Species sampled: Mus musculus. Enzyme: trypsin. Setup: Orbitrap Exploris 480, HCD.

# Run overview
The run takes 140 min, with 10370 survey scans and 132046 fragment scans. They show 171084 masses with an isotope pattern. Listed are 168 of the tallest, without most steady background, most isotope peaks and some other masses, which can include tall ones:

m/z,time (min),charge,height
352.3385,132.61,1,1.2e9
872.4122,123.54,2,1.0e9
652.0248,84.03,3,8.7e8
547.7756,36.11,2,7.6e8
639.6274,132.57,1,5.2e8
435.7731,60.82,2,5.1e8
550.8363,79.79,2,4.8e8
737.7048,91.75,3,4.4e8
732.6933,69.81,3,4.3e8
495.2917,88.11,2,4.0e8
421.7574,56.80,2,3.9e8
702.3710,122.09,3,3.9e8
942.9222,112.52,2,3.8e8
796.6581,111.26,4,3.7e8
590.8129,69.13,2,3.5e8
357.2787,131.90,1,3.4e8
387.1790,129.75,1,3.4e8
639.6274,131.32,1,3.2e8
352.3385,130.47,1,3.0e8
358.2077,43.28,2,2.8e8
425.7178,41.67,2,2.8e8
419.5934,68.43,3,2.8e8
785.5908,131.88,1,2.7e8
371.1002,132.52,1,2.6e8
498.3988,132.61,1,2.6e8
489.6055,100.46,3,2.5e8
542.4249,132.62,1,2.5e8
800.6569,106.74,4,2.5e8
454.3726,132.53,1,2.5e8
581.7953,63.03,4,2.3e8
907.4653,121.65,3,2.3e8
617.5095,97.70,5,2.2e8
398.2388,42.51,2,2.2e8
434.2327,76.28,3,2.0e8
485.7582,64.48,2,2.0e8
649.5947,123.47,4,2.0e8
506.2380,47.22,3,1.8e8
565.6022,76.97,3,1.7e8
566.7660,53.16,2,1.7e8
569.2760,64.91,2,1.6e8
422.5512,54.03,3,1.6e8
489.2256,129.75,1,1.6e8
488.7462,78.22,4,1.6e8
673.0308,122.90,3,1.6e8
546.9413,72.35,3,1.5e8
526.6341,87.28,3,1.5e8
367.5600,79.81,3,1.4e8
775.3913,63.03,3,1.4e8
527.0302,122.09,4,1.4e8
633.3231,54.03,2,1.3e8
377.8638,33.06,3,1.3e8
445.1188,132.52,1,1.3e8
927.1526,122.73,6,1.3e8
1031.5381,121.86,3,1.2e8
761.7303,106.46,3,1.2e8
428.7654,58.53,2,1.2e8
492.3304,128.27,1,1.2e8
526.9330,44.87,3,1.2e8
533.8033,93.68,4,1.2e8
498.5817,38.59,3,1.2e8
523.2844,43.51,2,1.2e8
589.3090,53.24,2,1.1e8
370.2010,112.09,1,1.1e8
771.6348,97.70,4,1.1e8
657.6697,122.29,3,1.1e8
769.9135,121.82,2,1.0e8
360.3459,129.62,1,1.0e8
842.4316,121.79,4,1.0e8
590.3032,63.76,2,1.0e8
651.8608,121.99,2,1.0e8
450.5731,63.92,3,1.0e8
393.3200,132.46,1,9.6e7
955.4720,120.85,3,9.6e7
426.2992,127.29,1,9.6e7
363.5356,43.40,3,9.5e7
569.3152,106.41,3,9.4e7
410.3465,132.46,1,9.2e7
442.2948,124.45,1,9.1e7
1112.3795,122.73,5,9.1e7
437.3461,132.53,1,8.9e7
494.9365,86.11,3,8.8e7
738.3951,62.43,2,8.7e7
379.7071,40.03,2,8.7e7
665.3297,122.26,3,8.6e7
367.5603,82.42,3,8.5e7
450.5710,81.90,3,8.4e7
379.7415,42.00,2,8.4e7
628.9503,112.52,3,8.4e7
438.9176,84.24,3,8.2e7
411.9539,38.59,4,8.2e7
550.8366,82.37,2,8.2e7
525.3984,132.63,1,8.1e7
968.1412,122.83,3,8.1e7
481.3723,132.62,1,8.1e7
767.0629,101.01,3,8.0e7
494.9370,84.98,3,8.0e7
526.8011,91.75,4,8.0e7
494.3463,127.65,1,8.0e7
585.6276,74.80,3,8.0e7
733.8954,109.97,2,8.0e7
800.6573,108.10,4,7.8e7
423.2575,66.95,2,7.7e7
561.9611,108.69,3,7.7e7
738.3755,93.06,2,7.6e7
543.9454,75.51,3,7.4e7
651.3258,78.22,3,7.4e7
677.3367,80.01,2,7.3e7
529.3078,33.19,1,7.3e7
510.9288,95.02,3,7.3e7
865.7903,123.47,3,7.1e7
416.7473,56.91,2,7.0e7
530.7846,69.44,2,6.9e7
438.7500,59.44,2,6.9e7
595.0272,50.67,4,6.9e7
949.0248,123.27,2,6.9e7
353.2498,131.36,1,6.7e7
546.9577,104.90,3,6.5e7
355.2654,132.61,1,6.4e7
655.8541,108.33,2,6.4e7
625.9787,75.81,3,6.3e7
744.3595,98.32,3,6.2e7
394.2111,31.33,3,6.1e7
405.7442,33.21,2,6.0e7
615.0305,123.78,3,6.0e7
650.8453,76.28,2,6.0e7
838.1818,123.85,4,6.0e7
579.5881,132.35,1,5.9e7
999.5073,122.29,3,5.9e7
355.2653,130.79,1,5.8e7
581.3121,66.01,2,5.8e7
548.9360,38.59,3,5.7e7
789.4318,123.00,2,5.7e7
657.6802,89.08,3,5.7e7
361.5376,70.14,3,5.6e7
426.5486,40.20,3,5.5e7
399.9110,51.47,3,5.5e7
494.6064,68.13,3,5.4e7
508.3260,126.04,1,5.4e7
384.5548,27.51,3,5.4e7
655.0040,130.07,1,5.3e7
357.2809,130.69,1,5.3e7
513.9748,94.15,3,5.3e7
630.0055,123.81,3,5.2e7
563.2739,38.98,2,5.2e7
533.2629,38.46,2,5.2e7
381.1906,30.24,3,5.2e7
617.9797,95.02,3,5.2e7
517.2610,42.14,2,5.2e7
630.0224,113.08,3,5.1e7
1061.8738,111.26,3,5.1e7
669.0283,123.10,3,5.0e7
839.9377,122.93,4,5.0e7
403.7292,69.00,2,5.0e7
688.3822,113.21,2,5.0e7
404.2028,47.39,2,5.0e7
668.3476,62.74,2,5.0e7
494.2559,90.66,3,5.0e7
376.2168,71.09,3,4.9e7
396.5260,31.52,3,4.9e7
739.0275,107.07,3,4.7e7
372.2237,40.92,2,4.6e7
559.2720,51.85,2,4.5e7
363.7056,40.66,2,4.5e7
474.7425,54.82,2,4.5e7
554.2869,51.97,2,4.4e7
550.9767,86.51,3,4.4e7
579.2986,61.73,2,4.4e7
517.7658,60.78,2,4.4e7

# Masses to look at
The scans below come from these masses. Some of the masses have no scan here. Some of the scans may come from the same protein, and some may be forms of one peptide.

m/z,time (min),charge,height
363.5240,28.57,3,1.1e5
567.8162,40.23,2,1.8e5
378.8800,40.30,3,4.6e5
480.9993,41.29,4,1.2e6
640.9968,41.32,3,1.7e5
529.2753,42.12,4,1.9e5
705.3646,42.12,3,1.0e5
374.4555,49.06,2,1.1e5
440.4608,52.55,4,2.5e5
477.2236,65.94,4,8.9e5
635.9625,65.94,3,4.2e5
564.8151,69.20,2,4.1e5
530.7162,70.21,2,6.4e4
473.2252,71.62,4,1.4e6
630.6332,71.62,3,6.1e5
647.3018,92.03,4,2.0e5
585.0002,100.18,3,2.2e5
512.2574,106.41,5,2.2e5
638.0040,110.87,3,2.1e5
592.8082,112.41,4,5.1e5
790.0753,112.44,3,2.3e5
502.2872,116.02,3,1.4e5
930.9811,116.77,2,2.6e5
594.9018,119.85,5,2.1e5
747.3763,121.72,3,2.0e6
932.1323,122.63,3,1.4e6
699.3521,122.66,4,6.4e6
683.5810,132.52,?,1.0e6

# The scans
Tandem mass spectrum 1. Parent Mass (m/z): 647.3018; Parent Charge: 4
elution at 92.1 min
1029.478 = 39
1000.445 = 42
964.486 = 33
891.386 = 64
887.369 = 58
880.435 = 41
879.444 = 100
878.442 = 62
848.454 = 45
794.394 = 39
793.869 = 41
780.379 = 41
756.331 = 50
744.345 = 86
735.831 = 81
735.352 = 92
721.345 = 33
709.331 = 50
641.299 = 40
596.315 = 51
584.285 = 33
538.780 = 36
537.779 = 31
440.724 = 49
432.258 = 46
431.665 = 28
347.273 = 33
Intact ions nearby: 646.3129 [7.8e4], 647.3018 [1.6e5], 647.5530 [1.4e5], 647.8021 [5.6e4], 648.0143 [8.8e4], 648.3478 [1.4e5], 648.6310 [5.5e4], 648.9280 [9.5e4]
Call: ESLREADLDHYSAVIMDEAHER
Estimated confidence: probable
Source protein: Pre-mRNA-splicing factor ATP-dependent RNA helicase PRP16 (Dhx38, Q80X98)
Identified fragments:
y5+ 641.299
b13-NH3++ 735.831
b13++ 744.345
y6+ 756.331
b14++ 793.869
y7+ 887.369
y8+ 1000.445
b9+ 1029.478

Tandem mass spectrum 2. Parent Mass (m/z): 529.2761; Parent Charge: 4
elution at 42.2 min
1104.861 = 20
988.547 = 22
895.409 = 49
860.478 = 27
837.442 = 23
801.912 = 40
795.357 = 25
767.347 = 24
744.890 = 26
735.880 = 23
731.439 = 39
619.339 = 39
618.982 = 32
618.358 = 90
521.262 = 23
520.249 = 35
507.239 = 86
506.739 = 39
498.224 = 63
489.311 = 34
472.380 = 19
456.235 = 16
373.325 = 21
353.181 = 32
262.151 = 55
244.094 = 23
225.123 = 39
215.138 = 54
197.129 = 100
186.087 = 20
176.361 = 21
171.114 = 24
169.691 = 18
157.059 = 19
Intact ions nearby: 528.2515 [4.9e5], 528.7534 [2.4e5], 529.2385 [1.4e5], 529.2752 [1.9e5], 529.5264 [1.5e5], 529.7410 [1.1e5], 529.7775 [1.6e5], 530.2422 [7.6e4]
Call: ELQAANENKQQELESVRK
Estimated confidence: probable
Source protein: Switch-associated protein 70 (Swap70, Q6A028)
Identified fragments:
a2+ 215.138
b2-H2O+ 225.123
b3-H2O+ 353.181
y4+ 489.311
y5+ 618.358
y6+ 731.439
y12-NH3++ 735.880
y7+ 860.478
y8+ 988.547

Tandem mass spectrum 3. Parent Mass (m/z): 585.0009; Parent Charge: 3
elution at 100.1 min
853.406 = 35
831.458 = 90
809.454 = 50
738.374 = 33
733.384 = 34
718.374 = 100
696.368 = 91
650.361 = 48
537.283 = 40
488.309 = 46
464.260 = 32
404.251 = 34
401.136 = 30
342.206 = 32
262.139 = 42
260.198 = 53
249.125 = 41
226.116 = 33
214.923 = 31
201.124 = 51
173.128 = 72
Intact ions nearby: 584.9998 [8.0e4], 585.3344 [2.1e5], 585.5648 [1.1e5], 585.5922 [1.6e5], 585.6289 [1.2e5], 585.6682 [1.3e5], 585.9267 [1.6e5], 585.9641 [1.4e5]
Call: DLKPQNLLINAEGSIK
Estimated confidence: probable
Source protein: Cyclin-dependent kinase 2 (Cdk2, P97377)
Identified fragments:
a2+ 201.124
y2+ 260.198
y4+ 404.251
y9-NH3++ 464.260
y12++ 650.361
b6+ 696.368
y7+ 718.374
b7+ 809.454
y8+ 831.458

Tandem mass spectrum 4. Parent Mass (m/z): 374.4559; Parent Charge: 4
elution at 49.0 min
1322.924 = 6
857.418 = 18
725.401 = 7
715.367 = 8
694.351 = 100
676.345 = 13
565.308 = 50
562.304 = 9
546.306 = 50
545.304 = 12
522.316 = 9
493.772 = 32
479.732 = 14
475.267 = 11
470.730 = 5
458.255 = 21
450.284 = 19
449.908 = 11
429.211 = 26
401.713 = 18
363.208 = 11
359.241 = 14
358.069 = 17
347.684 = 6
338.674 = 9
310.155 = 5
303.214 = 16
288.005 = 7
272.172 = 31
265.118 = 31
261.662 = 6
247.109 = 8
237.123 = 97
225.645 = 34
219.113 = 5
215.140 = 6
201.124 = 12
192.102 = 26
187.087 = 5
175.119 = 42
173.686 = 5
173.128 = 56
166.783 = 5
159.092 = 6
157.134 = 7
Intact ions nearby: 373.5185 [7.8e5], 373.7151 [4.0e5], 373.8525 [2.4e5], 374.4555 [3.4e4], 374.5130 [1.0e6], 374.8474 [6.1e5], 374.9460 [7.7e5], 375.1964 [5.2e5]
Call: unidentified

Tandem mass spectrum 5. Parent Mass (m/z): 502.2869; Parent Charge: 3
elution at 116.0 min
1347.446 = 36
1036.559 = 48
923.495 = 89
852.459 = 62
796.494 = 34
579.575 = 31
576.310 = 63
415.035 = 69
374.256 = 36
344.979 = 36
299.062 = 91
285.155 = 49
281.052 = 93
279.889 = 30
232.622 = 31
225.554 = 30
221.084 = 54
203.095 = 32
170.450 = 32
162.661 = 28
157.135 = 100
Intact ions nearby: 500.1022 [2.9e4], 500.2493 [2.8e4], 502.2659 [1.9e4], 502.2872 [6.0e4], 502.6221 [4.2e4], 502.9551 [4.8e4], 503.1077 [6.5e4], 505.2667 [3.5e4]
Call: ALGNILAYLSDAKR
Estimated confidence: probable
Source protein: Paladin (Pald1, P70261)
Identified fragments:
a2+ 157.135
internal LGN 285.155
y3+ 374.256
y5+ 576.310
y7+ 852.459
y8+ 923.495

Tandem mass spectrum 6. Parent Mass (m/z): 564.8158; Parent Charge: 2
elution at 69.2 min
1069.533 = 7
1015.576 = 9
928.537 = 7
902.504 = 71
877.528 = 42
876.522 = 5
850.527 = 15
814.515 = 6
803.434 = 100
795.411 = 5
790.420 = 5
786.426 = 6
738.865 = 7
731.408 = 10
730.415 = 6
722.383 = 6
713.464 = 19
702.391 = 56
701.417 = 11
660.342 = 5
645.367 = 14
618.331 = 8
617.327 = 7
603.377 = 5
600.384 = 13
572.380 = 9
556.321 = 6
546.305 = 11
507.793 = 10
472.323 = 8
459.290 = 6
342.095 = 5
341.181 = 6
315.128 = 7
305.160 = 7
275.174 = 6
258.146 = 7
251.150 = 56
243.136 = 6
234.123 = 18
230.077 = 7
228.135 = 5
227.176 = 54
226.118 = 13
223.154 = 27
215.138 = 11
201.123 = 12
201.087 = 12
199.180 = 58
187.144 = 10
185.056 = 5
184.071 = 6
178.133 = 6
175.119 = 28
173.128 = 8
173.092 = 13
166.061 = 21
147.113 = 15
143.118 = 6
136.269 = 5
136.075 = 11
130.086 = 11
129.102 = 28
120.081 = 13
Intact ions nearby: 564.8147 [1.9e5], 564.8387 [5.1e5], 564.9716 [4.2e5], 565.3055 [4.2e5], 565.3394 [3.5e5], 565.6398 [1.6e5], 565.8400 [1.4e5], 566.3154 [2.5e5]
Call: AENLELAIQK
Estimated confidence: probable
Source protein: Paladin (Pald1, P70261)
Identified fragments:
y1-H2O+ 129.102
y1-NH3+ 130.086
y1+ 147.113
a2+ 173.092
b2+ 201.087
y2-NH3+ 258.146
y2+ 275.174
b3+ 315.128
y4+ 459.290
y5+ 572.380
y6+ 701.417
y7+ 814.515
y8+ 928.537

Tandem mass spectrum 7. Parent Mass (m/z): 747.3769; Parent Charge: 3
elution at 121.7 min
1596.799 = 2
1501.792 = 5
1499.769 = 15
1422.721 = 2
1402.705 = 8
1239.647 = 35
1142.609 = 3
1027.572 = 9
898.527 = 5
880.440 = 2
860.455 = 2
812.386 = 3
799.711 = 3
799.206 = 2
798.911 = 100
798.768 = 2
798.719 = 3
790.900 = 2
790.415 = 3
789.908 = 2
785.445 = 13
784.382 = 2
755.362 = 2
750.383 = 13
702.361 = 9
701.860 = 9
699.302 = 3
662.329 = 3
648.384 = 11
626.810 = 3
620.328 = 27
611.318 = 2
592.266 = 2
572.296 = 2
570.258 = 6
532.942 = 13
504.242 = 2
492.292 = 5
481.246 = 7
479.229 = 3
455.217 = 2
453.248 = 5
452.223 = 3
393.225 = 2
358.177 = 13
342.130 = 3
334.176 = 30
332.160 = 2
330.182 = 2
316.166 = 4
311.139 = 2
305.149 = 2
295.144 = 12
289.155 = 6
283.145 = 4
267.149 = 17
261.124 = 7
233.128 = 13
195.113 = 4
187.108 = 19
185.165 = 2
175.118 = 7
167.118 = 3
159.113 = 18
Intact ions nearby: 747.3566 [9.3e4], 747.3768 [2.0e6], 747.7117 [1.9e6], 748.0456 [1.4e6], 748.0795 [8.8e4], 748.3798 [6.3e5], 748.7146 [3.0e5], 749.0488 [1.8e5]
Call: SVFFYPPYPDEIHGVFAVR
Estimated confidence: confident
Source protein: Arylsulfatase A (Arsa, P50428)
Identified fragments:
a2+ 159.113
internal PP-CO 167.118
y1+ 175.118
b2+ 187.108
internal PP 195.113
internal YP-CO 233.128
internal YP 261.124
internal FF-CO 267.149
internal FY-CO 283.145
internal FF 295.144
internal FY 311.139
b3-H2O+ 316.166
b3+ 334.176
internal PDE 342.130
internal YPP 358.177
y7++ 393.225
a4+ 453.248
b4+ 481.246
y4+ 492.292
internal PPYPD 570.258
y11-H2O++ 611.318
y11++ 620.328
y6+ 648.384
internal PPYPDE 699.302
y12++ 701.860
y12++ isotope 702.361
y13++ 750.383
y7+ 785.445
y14-H2O++ 789.908
y14-H2O++ isotope 790.415
y14++ 798.911
y15++ 880.440
y8+ 898.527
y9+ 1027.572
y10+ 1142.609
y11+ 1239.647
y12+ 1402.705
y13+ 1499.769
y14+ 1596.799

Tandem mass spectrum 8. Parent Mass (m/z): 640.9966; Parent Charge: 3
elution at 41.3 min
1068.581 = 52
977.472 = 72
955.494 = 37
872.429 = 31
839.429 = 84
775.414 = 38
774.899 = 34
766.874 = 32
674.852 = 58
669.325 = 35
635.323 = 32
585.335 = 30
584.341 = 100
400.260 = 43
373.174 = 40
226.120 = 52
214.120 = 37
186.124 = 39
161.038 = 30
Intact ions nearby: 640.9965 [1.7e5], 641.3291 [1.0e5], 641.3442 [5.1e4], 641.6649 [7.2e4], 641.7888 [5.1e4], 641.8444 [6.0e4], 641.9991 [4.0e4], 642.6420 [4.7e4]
Call: DKESLHENLRDPSPGVK
Estimated confidence: probable
Source protein: Paladin (Pald1, P70261)
Identified fragments:
b2-H2O+ 226.120
b3+ 373.174
y4+ 400.260
y6+ 584.341
prec-NH3+++ 635.323
b11++ 669.325
y12++ 674.852
y14++ 774.899
y15++ 839.429

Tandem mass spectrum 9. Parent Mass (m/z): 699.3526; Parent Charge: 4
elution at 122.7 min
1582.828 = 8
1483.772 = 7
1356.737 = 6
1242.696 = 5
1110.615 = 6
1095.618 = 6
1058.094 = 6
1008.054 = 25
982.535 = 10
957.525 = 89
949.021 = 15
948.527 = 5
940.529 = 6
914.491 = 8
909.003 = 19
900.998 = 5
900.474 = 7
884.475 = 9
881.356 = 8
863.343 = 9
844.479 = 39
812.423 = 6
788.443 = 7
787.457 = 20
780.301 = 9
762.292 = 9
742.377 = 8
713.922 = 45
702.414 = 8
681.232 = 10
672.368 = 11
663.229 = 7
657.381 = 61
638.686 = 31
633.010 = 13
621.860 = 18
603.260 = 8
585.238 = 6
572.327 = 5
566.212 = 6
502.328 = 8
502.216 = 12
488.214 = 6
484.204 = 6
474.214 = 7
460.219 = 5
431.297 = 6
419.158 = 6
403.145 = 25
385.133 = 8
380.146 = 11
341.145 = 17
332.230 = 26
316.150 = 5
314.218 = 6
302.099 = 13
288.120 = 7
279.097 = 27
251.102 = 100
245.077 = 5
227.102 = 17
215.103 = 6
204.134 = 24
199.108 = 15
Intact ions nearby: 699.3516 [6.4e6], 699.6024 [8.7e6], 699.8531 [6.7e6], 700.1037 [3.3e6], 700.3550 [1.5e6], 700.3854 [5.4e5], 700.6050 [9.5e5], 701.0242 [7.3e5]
Call: DYTGEDVTPENFLAVLRGDAEAVKGK
Estimated confidence: confident
Source protein: Legumain (Lgmn, O89017)
Identified fragments:
internal TP 199.108
y2+ 204.134
internal DV 215.103
internal PE 227.102
internal ED 245.077
a2+ 251.102
b2+ 279.097
internal TGE 288.120
internal GED 302.099
y3-H2O+ 314.218
internal DVT 316.150
y3+ 332.230
internal PEN 341.145
b3+ 380.146
internal TGED 403.145
b4-H2O+ 419.158
y4+ 431.297
internal PENF 488.214
y5+ 502.328
b5+ 566.212
y11++ 572.327
y12++ 621.860
y18+++ 638.686
y13++ 657.381
b6-H2O+ 663.229
y19+++ 672.368
b6+ 681.232
y7+ 702.414
y14++ 713.922
b7-H2O+ 762.292
b7+ 780.301
y15++ 787.457
y16++ 844.479
b8-H2O+ 863.343
b8+ 881.356
y17++ 909.003
y18-H2O++ 948.527
y18-NH3++ 949.021
y18++ 957.525
y19++ 1008.054

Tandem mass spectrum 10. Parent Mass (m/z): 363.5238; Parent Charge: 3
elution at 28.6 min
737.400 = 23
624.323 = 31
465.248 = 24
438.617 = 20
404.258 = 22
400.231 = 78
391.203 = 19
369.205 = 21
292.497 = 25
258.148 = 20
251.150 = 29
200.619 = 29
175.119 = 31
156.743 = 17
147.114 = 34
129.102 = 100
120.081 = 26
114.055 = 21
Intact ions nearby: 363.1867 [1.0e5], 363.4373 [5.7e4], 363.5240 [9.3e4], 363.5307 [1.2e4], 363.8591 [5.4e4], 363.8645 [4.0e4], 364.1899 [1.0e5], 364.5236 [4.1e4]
Call: [Acetyl]-ATHLSHPQR
Estimated confidence: confident
Source protein: Protein unc-13 homolog D (Unc13d, B2RUP2)
Identified fragments:
b1+ 114.055
y1+ 175.119
y3++ 200.619
internal HL 251.150
y6++ 369.205
y3+ 400.231
b4+ 465.248
y5+ 624.323
y6+ 737.400

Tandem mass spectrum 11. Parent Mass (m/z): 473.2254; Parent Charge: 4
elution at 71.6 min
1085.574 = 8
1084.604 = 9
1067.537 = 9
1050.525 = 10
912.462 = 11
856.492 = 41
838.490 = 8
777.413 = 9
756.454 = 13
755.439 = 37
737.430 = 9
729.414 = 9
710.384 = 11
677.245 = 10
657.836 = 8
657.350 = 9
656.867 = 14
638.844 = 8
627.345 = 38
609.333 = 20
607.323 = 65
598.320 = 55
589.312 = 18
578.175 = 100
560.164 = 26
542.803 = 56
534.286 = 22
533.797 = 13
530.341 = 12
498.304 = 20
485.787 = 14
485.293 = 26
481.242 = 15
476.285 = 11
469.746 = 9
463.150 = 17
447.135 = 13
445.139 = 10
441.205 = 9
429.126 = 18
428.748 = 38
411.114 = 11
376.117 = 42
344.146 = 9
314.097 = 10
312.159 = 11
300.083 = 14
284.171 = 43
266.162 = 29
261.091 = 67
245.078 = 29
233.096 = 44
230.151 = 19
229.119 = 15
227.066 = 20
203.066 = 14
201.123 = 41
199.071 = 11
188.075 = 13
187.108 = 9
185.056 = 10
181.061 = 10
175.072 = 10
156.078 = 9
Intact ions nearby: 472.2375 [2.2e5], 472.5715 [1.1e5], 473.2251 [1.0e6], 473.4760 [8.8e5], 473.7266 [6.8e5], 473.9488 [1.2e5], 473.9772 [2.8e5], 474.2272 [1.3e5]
Call: MEDSDVEDLTKETLHK
Estimated confidence: confident
Source protein: Legumain (Lgmn, O89017)
Identified fragments:
internal DS-CO 175.072
internal DS-H2O 185.056
internal VE-CO 201.123
internal DS 203.066
internal ED-H2O 227.066
internal VE 229.119
internal TK 230.151
a2+ 233.096
internal ED 245.078
b2+ 261.091
y2-H2O+ 266.162
y2+ 284.171
internal DVE 344.146
b3+ 376.117
y7++ 428.748
b4-H2O+ 445.139
internal EDSD 447.135
b4+ 463.150
y8-H2O++ 476.285
internal ETLH 481.242
y8++ 485.293
y4+ 498.304
y9-H2O++ 533.797
y9-NH3++ 534.286
y9++ 542.803
b5-H2O+ 560.164
b5+ 578.175
y10-H2O++ 598.320
y10++ 607.323
y5-H2O+ 609.333
y5+ 627.345
y11++ 656.867
b6+ 677.245
y6-H2O+ 737.430
y6+ 755.439
y7-H2O+ 838.490
y7+ 856.492
y9+ 1084.604

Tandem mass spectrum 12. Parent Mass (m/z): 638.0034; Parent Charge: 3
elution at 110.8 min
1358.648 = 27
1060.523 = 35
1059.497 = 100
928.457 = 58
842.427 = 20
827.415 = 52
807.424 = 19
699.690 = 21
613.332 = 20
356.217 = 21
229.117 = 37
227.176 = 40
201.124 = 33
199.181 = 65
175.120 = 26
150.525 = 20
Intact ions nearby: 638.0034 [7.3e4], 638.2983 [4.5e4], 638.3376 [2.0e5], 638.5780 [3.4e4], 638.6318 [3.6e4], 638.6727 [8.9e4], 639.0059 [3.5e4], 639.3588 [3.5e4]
Call: IIEVVDAIMTTAQSHQR
Estimated confidence: probable
Source protein: ATP-dependent 6-phosphofructokinase, platelet type (Pfkp, Q9WUA3)
Identified fragments:
y1+ 175.120
a2+ 199.181
internal EV-CO 201.124
b2+ 227.176
internal EV 229.117
b3+ 356.217
y7+ 827.415
y8+ 928.457
y9+ 1059.497
y12+ 1358.648

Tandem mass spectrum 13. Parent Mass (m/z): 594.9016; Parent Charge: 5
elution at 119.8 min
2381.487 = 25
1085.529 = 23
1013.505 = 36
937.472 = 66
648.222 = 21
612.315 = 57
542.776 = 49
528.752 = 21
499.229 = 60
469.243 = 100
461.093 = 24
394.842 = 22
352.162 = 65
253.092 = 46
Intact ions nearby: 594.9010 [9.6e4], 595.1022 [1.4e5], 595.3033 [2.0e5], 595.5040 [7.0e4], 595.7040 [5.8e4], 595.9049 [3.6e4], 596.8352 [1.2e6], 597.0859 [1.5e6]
Call: DHVFIYFTDHGATGILVFPNDDLHVK
Estimated confidence: possible
Source protein: Legumain (Lgmn, O89017), if the peptide is right
Identified fragments:
b2+ 253.092
b3+ 352.162
y8++ 469.243
b4+ 499.229
y9++ 542.776
b5+ 612.315
y8+ 937.472

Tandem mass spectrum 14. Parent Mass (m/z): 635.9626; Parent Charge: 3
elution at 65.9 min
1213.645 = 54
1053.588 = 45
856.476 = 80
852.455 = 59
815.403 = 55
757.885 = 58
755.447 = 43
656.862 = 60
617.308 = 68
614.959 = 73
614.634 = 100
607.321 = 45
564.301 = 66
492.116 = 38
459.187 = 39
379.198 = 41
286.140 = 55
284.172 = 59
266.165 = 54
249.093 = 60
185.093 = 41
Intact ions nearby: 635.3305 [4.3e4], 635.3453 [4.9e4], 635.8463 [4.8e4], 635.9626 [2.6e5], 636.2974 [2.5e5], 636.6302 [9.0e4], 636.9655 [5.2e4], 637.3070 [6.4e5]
Relative to scan 11, the neutral mass is about 15.99 Da heavier. Recurring here: scan 11's y2+, y6+, y7+, y10++ and y11++.
Call: M[Oxidation]EDSDVEDLTKETLHK
Estimated confidence: probable
Source protein: Legumain (Lgmn, O89017)
Identified fragments:
a2+ 249.093
y2+ 284.172
y10++ 607.321
prec-CH4SO+++ 614.634
y11++ 656.862
y6+ 755.447
y13++ 757.885
y14++ 815.403
y7+ 856.476
y10+ 1213.645

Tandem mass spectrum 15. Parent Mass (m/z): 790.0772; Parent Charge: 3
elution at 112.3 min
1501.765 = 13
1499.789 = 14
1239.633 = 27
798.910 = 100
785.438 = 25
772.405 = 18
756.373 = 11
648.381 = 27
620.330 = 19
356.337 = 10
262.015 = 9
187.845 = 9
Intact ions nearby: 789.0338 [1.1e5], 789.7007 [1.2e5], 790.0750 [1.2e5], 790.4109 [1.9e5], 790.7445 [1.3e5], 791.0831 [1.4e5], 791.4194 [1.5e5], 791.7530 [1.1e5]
Relative to scan 7, the neutral mass is about 128.10 Da heavier. The peaks in common include that scan's y6+, y7+, y11+, y11++, y13+ and y14++.
Call: KSVFFYPPYPDEIHGVFAVR
Estimated confidence: probable
Source protein: Arylsulfatase A (Arsa, P50428)
Identified fragments:
y11++ 620.330
y6+ 648.381
b6+ 772.405
y7+ 785.438
y14++ 798.910
y11+ 1239.633
y13+ 1499.789

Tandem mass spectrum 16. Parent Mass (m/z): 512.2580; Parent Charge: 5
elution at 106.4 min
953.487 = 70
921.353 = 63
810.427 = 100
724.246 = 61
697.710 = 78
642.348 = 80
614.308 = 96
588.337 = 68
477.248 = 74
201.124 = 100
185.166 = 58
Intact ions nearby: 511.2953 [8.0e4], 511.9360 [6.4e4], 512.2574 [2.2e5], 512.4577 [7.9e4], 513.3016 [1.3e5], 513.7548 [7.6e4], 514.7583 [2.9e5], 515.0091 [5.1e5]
Call: KEVDAALDIVSETMTPMHYHLR with an M+1 precursor
Estimated confidence: unlikely
Source protein: Paladin (Pald1, P70261), if the peptide is right
Identified fragments:
y7++ 477.248
y4+ 588.337
b6+ 614.308
y7+ 953.487

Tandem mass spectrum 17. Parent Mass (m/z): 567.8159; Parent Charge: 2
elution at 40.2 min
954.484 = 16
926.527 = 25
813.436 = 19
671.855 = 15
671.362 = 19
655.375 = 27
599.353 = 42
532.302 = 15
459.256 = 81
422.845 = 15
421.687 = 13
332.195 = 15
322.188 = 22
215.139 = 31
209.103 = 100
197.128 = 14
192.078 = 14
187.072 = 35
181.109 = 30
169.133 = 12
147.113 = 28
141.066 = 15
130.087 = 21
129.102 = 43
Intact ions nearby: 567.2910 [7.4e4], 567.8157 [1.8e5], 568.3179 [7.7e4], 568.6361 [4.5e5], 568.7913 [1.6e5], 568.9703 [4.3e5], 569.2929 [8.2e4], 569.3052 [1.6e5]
Call: AHLSAPVPNTK
Estimated confidence: confident
Source protein: Paladin (Pald1, P70261)
Identified fragments:
y1-H2O+ 129.102
y1-NH3+ 130.087
y1+ 147.113
internal PV-CO 169.133
a2+ 181.109
internal PV 197.128
b2+ 209.103
b3+ 322.188
y4+ 459.256
y10++ 532.302
y6+ 655.375
y8+ 813.436
y9+ 926.527

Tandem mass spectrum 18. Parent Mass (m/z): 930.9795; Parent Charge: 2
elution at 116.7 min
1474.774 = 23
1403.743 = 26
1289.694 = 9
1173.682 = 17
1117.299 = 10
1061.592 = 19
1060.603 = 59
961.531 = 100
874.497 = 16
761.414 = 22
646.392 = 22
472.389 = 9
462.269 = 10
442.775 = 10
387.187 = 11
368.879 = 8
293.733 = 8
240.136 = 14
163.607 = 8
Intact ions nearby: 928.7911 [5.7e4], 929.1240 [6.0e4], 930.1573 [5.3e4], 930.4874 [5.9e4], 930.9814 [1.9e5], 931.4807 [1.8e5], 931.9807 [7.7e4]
Call: GSLEADDLVSLDALSTVR
Estimated confidence: confident
Source protein: Paladin (Pald1, P70261)
Identified fragments:
b3-H2O+ 240.136
b4+ 387.187
y4+ 462.269
y6+ 646.392
y7+ 761.414
y8+ 874.497
y9+ 961.531
y10+ 1060.603
y11+ 1173.682
y13+ 1403.743
y14+ 1474.774

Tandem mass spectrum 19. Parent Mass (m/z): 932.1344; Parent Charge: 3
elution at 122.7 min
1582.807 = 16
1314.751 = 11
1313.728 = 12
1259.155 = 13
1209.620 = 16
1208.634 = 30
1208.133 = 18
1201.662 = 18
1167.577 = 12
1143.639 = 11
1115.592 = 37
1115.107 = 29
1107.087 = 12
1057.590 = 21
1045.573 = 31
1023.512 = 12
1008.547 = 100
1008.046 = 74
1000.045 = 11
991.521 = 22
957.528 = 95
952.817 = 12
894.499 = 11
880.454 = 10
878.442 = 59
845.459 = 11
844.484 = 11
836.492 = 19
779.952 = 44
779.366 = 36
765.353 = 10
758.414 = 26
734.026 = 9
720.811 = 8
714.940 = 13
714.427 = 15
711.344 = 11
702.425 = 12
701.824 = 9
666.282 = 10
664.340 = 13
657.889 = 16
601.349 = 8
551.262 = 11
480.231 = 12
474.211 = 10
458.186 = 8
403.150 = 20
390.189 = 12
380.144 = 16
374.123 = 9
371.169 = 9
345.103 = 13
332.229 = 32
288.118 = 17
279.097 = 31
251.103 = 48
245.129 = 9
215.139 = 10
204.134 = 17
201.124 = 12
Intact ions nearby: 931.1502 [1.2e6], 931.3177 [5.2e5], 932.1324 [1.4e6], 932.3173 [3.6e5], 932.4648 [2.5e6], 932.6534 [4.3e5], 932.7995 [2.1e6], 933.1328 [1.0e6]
Same neutral mass as scan 9, in a different charge state and at about the same time. Recurring here: that scan's b2+, b3+, y2+, y3+, y7+, y16++, y18++ and y19++.
Call: DYTGEDVTPENFLAVLRGDAEAVKGK
Estimated confidence: probable
Source protein: Legumain (Lgmn, O89017)
Identified fragments:
y2+ 204.134
a2+ 251.103
b2+ 279.097
internal TGE 288.118
y3+ 332.229
b3+ 380.144
y7+ 702.425
y16++ 844.484
y18++ 957.528
y19++ 1008.046
y19++ isotope 1008.547
y20++ 1057.590
y21++ 1115.107
y11+ 1143.639
y23++ 1208.133
y23++ isotope 1208.634
y13+ 1313.728

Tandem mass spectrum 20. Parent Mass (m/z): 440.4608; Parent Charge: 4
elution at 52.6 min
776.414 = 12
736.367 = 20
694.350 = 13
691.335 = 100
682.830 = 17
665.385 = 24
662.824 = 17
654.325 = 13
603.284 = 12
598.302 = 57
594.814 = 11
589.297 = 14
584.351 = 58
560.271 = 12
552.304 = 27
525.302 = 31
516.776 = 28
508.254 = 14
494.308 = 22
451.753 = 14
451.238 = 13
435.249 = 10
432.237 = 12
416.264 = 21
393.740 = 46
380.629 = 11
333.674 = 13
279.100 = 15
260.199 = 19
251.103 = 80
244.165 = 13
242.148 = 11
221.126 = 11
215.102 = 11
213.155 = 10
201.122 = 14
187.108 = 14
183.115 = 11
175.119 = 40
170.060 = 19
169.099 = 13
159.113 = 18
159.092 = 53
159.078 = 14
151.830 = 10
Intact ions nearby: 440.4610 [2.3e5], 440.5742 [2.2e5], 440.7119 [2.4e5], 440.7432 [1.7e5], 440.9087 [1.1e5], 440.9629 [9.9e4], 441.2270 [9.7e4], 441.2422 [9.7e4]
Call: VDYGEYMDKNNVRR
Estimated confidence: confident
Source protein: Single-stranded DNA-binding protein, mitochondrial (Ssbp1, Q9CYR0)
Identified fragments:
y1+ 175.119
a2+ 187.108
b2+ 215.102
y6++ 393.740
y8-NH3++ 508.254
y8++ 516.776
y9-H2O++ 589.297
y9++ 598.302
y10++ 662.824
y11++ 691.335

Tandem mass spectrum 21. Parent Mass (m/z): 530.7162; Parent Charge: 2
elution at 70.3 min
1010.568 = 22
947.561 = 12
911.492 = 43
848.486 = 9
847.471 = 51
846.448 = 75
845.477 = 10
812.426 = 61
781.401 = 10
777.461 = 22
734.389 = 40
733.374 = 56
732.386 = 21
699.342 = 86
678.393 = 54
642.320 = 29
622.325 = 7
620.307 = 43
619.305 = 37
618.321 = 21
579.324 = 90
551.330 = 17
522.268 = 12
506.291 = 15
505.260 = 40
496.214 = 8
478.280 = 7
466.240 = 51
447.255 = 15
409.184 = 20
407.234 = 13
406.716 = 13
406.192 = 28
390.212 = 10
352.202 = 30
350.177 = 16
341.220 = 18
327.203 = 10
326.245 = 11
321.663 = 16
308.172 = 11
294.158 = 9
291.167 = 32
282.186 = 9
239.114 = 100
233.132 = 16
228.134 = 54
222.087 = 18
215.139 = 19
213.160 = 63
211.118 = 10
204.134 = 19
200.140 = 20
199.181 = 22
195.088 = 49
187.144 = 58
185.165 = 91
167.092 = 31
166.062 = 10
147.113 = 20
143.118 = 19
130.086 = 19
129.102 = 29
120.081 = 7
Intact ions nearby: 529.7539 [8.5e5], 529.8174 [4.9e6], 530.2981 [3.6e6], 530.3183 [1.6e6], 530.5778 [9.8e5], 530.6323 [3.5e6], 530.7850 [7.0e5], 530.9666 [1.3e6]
Call: ASYDMSDSGK
Estimated confidence: likely
Source protein: ATP-dependent 6-phosphofructokinase, platelet type (Pfkp, Q9WUA3), if the peptide is right
Identified fragments:
y1-H2O+ 129.102
y1-NH3+ 130.086
y1+ 147.113
y2+ 204.134
y3+ 291.167
y4+ 406.192

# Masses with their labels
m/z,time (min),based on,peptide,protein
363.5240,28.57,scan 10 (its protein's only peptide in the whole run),[Acetyl]-ATHLSHPQR,Unc13d (rests on one peptide)
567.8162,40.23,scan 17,AHLSAPVPNTK,Pald1
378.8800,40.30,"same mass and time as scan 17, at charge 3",AHLSAPVPNTK,Pald1
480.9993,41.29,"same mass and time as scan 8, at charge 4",DKESLHENLRDPSPGVK,Pald1
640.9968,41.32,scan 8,DKESLHENLRDPSPGVK,Pald1
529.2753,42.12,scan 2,ELQAANENKQQELESVRK,Swap70
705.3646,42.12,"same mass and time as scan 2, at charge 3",ELQAANENKQQELESVRK,Swap70
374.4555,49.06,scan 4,not assigned,-
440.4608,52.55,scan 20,VDYGEYMDKNNVRR,Ssbp1
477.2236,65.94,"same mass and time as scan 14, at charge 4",M[Oxidation]EDSDVEDLTKETLHK,Lgmn
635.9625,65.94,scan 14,M[Oxidation]EDSDVEDLTKETLHK,Lgmn
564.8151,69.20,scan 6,AENLELAIQK,Pald1
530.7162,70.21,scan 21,ASYDMSDSGK (uncertain),"Pfkp, if the peptide is right"
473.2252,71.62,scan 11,MEDSDVEDLTKETLHK,Lgmn
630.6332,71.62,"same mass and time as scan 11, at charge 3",MEDSDVEDLTKETLHK,Lgmn
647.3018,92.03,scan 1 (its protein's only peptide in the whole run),ESLREADLDHYSAVIMDEAHER,Dhx38 (rests on one peptide)
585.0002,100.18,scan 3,DLKPQNLLINAEGSIK,Cdk2
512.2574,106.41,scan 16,KEVDAALDIVSETMTPMHYHLR with an M+1 precursor (only a guess),"Pald1, if the peptide is right"
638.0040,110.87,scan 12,IIEVVDAIMTTAQSHQR,Pfkp
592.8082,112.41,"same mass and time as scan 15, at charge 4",KSVFFYPPYPDEIHGVFAVR,Arsa
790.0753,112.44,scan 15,KSVFFYPPYPDEIHGVFAVR,Arsa
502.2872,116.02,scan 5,ALGNILAYLSDAKR,Pald1
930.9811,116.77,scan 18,GSLEADDLVSLDALSTVR,Pald1
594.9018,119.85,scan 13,DHVFIYFTDHGATGILVFPNDDLHVK (uncertain),"Lgmn, if the peptide is right"
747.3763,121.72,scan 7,SVFFYPPYPDEIHGVFAVR,Arsa
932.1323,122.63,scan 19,DYTGEDVTPENFLAVLRGDAEAVKGK,Lgmn
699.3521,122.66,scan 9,DYTGEDVTPENFLAVLRGDAEAVKGK,Lgmn
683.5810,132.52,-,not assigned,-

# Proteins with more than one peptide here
- Scans 5, 6, 8, 17 and 18: 5 peptides of Paladin (Pald1, P70261). These scans cover residues 187-213, 485-502, 527-540 and 586-596 of its 859 residues. Scan 16 may belong here too.
- Scans 7 and 15: 2 peptides of Arylsulfatase A (Arsa, P50428). These scans cover residues 370-389 of its 506 residues.
- Scans 9, 11, 14 and 19: 2 peptides of Legumain (Lgmn, O89017). These scans cover residues 104-129 and 240-255 of its 435 residues. Scan 13 may belong here too.